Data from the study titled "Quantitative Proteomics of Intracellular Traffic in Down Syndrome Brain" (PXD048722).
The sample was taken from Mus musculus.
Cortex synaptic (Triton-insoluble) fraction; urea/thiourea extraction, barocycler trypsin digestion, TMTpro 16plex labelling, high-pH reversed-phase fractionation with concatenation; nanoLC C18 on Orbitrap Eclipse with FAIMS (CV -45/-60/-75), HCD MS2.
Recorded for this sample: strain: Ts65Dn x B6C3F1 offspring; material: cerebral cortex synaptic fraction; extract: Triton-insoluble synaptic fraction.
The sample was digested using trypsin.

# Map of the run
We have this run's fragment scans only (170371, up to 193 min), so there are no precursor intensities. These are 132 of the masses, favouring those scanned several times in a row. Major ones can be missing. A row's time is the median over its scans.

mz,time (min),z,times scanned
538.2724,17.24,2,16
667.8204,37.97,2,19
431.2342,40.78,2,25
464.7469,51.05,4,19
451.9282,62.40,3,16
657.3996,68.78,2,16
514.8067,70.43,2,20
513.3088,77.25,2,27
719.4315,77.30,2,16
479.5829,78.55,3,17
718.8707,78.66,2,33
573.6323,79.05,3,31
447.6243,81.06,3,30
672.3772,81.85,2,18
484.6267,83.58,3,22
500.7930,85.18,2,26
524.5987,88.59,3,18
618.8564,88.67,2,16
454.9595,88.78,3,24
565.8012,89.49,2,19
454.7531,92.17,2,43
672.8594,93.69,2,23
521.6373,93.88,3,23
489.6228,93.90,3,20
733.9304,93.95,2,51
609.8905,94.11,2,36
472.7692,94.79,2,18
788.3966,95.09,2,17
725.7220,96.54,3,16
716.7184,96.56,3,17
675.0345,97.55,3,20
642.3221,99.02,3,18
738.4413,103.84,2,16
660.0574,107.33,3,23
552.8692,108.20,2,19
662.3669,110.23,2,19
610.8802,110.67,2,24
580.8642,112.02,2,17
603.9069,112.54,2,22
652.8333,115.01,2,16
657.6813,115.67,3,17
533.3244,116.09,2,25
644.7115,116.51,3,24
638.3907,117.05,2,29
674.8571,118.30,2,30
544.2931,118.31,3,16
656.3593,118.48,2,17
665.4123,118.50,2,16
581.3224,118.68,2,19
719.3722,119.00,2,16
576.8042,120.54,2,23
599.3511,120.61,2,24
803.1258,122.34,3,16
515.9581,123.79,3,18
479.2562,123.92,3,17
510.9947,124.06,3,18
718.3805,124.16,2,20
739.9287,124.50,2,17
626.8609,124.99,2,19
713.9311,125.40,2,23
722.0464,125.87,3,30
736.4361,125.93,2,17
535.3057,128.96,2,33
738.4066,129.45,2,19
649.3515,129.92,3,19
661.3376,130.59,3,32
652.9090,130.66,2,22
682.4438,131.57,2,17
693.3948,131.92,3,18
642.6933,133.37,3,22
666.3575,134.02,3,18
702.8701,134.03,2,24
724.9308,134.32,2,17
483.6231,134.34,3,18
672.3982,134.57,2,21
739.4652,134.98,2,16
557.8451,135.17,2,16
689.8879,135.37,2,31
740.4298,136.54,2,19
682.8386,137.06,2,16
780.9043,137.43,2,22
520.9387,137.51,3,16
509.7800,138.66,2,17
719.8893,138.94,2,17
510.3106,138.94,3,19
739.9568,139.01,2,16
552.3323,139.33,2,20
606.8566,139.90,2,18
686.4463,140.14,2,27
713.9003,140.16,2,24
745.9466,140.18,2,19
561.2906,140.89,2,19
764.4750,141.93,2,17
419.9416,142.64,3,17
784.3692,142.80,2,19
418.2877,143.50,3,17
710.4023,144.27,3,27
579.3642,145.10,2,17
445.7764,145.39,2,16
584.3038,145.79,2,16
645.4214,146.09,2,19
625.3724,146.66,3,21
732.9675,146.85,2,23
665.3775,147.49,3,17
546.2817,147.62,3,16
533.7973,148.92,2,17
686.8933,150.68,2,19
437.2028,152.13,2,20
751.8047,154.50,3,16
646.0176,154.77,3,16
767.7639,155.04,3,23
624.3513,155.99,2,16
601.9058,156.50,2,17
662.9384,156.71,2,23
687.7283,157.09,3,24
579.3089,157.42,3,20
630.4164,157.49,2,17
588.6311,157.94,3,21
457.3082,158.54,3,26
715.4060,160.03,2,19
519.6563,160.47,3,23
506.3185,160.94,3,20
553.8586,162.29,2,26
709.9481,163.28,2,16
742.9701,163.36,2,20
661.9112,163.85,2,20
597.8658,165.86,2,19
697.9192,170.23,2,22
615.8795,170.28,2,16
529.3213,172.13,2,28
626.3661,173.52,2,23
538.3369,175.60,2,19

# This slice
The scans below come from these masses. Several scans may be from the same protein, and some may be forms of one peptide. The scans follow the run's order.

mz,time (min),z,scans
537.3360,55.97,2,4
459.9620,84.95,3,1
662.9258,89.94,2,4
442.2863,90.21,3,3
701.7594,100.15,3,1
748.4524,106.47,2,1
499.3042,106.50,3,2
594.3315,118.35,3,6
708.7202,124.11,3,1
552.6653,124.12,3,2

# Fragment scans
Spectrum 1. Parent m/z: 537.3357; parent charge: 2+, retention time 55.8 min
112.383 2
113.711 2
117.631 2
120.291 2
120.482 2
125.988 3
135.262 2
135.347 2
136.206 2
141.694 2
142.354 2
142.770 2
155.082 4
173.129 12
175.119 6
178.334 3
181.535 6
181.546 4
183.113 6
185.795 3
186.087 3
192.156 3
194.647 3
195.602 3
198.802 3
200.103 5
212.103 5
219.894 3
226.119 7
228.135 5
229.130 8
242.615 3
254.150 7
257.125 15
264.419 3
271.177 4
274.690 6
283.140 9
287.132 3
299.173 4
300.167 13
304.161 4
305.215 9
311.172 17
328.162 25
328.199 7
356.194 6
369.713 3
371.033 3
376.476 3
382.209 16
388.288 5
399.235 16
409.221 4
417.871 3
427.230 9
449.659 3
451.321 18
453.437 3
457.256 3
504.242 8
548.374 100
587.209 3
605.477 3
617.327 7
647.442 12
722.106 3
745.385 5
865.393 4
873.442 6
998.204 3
Putative peptide: AGAGAVVPK(+304.21) (prob. 99%)
Fragment annotation: 451.321 -> y1, 548.374 -> y2, 647.442 -> y3, 200.103 -> b3, 257.125 -> b4, 328.162 -> b5, 427.230 -> b6, 409.221 -> b6-H2O, 229.130 -> a4, 300.167 -> a5, 399.235 -> a6, 186.087 -> int. GAG, 228.135 -> int. GAV, 299.173 -> int. AGAV, 305.215 -> cleaved tag

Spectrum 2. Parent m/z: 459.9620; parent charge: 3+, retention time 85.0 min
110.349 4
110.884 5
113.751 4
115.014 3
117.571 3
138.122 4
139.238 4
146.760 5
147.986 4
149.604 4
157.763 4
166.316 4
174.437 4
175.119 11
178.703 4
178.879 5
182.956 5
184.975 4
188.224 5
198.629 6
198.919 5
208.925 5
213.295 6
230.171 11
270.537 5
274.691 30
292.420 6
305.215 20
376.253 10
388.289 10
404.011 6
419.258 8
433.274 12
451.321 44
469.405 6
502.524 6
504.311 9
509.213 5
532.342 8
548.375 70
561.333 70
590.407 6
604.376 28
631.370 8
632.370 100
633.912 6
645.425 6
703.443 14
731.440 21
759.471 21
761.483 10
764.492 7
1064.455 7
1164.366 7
Relative to scan 1, the neutral mass is about 304.21 Da heavier. Recurring here: that scan's y1 and y2. Moved by the same mass: that scan's b3 to 504.311, b4 to 561.333, b5 to 632.370, b6 to 731.440.
Putative peptide: (+304.21)-AGAGAVVPK(+304.21) (prob. 99%)
Fragment annotation: 451.321 -> y1, 548.375 -> y2, 274.691 -> y2²⁺, 376.253 -> b1, 433.274 -> b2, 504.311 -> b3, 561.333 -> b4, 632.370 -> b5, 731.440 -> b6, 604.376 -> a5, 703.443 -> a6, 305.215 -> cleaved tag

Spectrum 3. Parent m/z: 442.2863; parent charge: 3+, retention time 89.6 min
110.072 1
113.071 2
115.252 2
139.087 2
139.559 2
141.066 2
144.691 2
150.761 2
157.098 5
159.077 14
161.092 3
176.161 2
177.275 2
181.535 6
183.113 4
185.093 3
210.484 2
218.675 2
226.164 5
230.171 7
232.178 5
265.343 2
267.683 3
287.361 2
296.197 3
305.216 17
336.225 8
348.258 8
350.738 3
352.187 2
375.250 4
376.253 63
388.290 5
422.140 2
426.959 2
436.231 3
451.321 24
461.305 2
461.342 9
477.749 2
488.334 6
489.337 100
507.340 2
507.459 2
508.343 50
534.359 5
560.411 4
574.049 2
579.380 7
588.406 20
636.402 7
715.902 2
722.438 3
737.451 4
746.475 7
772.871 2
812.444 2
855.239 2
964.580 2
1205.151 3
Putative peptide: (+304.21)-ALVTGAGK(+304.21) (prob. 99%)
Fragment annotation: 451.321 -> y1, 226.164 -> y1²⁺, 508.343 -> y2, 579.380 -> y3, 636.402 -> y4, 737.451 -> y5, 376.253 -> b1, 489.337 -> b2, 588.406 -> b3, 746.475 -> b5, 348.258 -> a1, 461.342 -> a2, 560.411 -> a3, 141.066 -> int. TG-H2O, 159.077 -> int. TG, 305.216 -> cleaved tag

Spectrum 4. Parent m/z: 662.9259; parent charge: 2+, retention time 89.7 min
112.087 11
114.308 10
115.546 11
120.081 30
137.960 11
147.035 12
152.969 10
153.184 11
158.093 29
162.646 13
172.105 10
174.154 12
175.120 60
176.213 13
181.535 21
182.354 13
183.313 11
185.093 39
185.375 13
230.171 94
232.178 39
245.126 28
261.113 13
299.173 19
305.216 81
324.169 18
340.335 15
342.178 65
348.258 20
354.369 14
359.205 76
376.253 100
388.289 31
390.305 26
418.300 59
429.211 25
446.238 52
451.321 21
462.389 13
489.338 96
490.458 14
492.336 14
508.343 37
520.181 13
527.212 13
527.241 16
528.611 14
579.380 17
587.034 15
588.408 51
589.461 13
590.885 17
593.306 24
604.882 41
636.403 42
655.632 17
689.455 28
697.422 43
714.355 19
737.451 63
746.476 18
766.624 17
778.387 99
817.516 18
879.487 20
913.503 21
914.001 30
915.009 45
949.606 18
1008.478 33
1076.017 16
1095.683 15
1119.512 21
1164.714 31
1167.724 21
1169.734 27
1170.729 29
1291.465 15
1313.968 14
The same neutral mass as scan 3, in a different charge state and at about the same time. Shared peaks include scan 3's b2, b3, b5, y1, y2, y3, y4 and y5.
Putative peptide: (+304.21)-ALVTGAGK(+304.21) (prob. 99%)
Fragment annotation: 451.321 -> y1, 508.343 -> y2, 579.380 -> y3, 636.403 -> y4, 737.451 -> y5, 949.606 -> y7, 376.253 -> b1, 489.338 -> b2, 588.408 -> b3, 689.455 -> b4, 746.476 -> b5, 817.516 -> b6, 348.258 -> a1, 305.216 -> cleaved tag

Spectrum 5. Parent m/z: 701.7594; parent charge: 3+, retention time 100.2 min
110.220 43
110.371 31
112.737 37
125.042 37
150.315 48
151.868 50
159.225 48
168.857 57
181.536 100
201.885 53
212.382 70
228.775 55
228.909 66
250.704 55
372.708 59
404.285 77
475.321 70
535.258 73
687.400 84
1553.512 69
Putative peptide: (+304.21)-VAPDEK(+304.21)YVAAK(+304.21) (prob. 90%)
Fragment annotation: 404.285 -> b1, 475.321 -> b2, 687.400 -> b4

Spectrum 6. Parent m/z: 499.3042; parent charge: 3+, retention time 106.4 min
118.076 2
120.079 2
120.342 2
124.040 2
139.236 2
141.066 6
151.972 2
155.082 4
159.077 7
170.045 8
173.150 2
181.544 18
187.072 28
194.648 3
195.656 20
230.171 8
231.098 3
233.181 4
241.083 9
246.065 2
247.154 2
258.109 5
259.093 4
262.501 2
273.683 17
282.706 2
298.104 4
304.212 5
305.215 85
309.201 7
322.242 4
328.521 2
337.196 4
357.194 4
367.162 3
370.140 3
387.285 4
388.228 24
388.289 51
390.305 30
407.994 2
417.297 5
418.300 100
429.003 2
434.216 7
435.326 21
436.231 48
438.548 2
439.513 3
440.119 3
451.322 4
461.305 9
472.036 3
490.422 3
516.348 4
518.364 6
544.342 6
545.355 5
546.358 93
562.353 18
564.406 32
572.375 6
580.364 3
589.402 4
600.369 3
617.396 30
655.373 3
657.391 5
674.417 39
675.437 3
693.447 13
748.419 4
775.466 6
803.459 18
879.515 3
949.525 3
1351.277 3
Putative peptide: (+304.21)-IQAGEEK(+304.21)L (prob. 99%)
Fragment annotation: 564.406 -> y2, 282.706 -> y2²⁺, 693.447 -> y3, 879.515 -> y5, 418.300 -> b1, 546.358 -> b2, 617.396 -> b3, 674.417 -> b4, 803.459 -> b5, 675.437 -> y3-H2O, 600.369 -> b3-NH3, 657.391 -> b4-NH3, 390.305 -> a1, 518.364 -> a2, 589.402 -> a3, 775.466 -> a5, 159.077 -> int. GE-CO, 187.072 -> int. GE, 231.098 -> int. EE-CO, 241.083 -> int. EE-H2O, 258.109 -> int. AGE, 259.093 -> int. EE, 544.342 -> int. EK(+304.21)-H2O, 562.353 -> int. EK(+304.21), 748.419 -> int. GEEK(+304.21), 305.215 -> cleaved tag

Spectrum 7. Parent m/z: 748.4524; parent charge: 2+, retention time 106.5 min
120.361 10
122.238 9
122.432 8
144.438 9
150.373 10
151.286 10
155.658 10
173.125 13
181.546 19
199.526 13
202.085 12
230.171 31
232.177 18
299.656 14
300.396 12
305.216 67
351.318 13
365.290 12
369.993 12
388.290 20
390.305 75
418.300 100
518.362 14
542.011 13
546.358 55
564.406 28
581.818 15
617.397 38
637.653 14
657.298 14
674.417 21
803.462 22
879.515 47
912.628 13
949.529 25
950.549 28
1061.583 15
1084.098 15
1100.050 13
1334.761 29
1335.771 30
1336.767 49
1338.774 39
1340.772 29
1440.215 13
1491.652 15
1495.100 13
The same neutral mass as scan 6, at another charge and at about the same time. Recurring here: that scan's b1, b2, b3, b4, b5, y2 and y5.
Putative peptide: (+304.21)-IQAGEEK(+304.21)L (prob. 99%)
Fragment annotation: 564.406 -> y2, 879.515 -> y5, 950.549 -> y6, 418.300 -> b1, 546.358 -> b2, 617.397 -> b3, 674.417 -> b4, 803.462 -> b5, 1061.583 -> y7-NH3, 390.305 -> a1, 518.362 -> a2, 305.216 -> cleaved tag

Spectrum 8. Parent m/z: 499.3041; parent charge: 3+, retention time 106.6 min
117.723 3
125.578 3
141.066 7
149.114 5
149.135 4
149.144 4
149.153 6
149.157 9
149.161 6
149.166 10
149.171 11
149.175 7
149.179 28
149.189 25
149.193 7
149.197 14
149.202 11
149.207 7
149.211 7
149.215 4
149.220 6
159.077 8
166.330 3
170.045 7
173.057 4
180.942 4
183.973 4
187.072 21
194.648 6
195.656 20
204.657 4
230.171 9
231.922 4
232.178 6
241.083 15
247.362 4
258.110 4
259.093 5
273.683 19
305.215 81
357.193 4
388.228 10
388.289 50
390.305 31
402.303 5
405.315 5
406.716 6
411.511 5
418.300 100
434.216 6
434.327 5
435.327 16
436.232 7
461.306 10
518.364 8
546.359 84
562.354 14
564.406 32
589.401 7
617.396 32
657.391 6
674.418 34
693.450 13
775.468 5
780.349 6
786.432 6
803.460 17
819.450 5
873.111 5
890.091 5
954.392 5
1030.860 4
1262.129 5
The same neutral mass as scan 7, in a different charge state and at about the same time. The peaks in common include that scan's b1, b2, b3, b4, b5 and y2.
Putative peptide: (+304.21)-IQAGEEK(+304.21)L (prob. 99%)
Fragment annotation: 564.406 -> y2, 693.450 -> y3, 418.300 -> b1, 546.359 -> b2, 617.396 -> b3, 674.418 -> b4, 803.460 -> b5, 657.391 -> b4-NH3, 786.432 -> b5-NH3, 390.305 -> a1, 518.364 -> a2, 589.401 -> a3, 775.468 -> a5, 258.110 -> int. AGE, 305.215 -> cleaved tag

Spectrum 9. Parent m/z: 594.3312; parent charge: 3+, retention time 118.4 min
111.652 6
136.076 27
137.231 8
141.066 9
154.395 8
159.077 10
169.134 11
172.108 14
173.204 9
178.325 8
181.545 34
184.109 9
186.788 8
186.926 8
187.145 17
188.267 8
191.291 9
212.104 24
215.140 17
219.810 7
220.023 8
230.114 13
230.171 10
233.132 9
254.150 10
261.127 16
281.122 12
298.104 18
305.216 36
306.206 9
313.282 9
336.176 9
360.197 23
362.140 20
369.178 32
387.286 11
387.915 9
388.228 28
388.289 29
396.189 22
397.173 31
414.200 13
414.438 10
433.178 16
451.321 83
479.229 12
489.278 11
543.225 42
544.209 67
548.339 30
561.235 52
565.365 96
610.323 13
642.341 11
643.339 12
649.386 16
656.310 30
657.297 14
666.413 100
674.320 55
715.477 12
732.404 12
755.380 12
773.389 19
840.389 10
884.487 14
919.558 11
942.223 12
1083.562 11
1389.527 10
Putative peptide: QADVM(+15.99)IVAGTLTNK(+304.21) (prob. 99%)
Fragment annotation: 451.321 -> y1, 565.365 -> y2, 666.413 -> y3, 414.200 -> b4, 561.235 -> b5, 674.320 -> b6, 773.389 -> b7, 548.339 -> y2-NH3, 649.386 -> y3-NH3, 919.558 -> y6-H2O, 298.104 -> b3-NH3, 396.189 -> b4-H2O, 397.173 -> b4-NH3, 543.225 -> b5-H2O, 544.209 -> b5-NH3, 610.323 -> b6-CH4SO, 656.310 -> b6-H2O, 657.297 -> b6-NH3, 755.380 -> b7-H2O, 172.108 -> a2, 141.066 -> int. GT-H2O, 159.077 -> int. GT, 187.145 -> int. TL-CO, 212.104 -> int. AGT-H2O, 215.140 -> int. TL, 230.114 -> int. AGT, 233.132 -> int. M(+15.99)I-CO, 261.127 -> int. M(+15.99)I, 360.197 -> int. VM(+15.99)I, 362.140 -> int. DVM(+15.99), 433.178 -> int. ADVM(+15.99), 305.216 -> cleaved tag

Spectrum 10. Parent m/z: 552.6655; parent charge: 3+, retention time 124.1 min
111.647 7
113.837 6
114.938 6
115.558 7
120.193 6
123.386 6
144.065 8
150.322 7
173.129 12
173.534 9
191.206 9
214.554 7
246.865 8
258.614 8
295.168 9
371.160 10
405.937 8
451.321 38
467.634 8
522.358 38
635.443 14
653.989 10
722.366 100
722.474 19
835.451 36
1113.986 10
Putative peptide: (+304.21)-TNSDLVSLAK(+304.21) (prob. 99%)
Fragment annotation: 451.321 -> y1, 522.358 -> y2, 635.443 -> y3, 722.474 -> y4, 722.366 -> b4, 835.451 -> b5

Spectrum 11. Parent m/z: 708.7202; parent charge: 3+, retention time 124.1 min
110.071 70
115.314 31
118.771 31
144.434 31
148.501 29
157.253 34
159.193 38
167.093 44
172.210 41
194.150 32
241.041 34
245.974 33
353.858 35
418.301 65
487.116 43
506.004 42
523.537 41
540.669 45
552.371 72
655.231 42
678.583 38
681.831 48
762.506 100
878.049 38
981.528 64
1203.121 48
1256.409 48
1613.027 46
Putative peptide: (+304.21)-LFEETGHEDPITK(+304.21) (prob. 90%)
Fragment annotation: 552.371 -> y2, 762.506 -> y4, 418.301 -> b1, 981.528 -> b6, 681.831 -> b9²⁺, 110.071 -> imm H

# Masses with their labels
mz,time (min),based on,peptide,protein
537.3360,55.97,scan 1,AGAGAVVPK(+304.21),Ndufs7
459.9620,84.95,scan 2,(+304.21)-AGAGAVVPK(+304.21),Ndufs7
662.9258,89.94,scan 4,(+304.21)-ALVTGAGK(+304.21),Cbr2 (or a close relative)
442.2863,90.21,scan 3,(+304.21)-ALVTGAGK(+304.21),Cbr2 (or a close relative)
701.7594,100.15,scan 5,(+304.21)-VAPDEK(+304.21)YVAAK(+304.21),Prepl
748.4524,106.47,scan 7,(+304.21)-IQAGEEK(+304.21)L,Slc27a4
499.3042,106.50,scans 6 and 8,(+304.21)-IQAGEEK(+304.21)L,Slc27a4
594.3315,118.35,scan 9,QADVM(+15.99)IVAGTLTNK(+304.21),Ndufs7
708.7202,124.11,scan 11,(+304.21)-LFEETGHEDPITK(+304.21),Prepl
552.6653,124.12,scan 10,(+304.21)-TNSDLVSLAK(+304.21),Cbr2

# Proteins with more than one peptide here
- Scans 1, 2 and 9: 2 peptides of NADH dehydrogenase [ubiquinone] iron-sulfur protein 7, mitochondrial (Ndufs7, Q9DC70). These scans cover residues 54-62 and 127-140 of its 224 residues.
- Scans 3, 4 and 10: 2 peptides of Carbonyl reductase [NADPH] 2 (Cbr2, P08074). These scans cover residues 10-17 and 40-49 of its 244 residues. 1 of the peptides could also come from a close relative.
- Scans 5 and 11: 2 peptides of Prolyl endopeptidase-like (Prepl, Q8C167). These scans cover residues 161-171 and 425-437 of its 725 residues.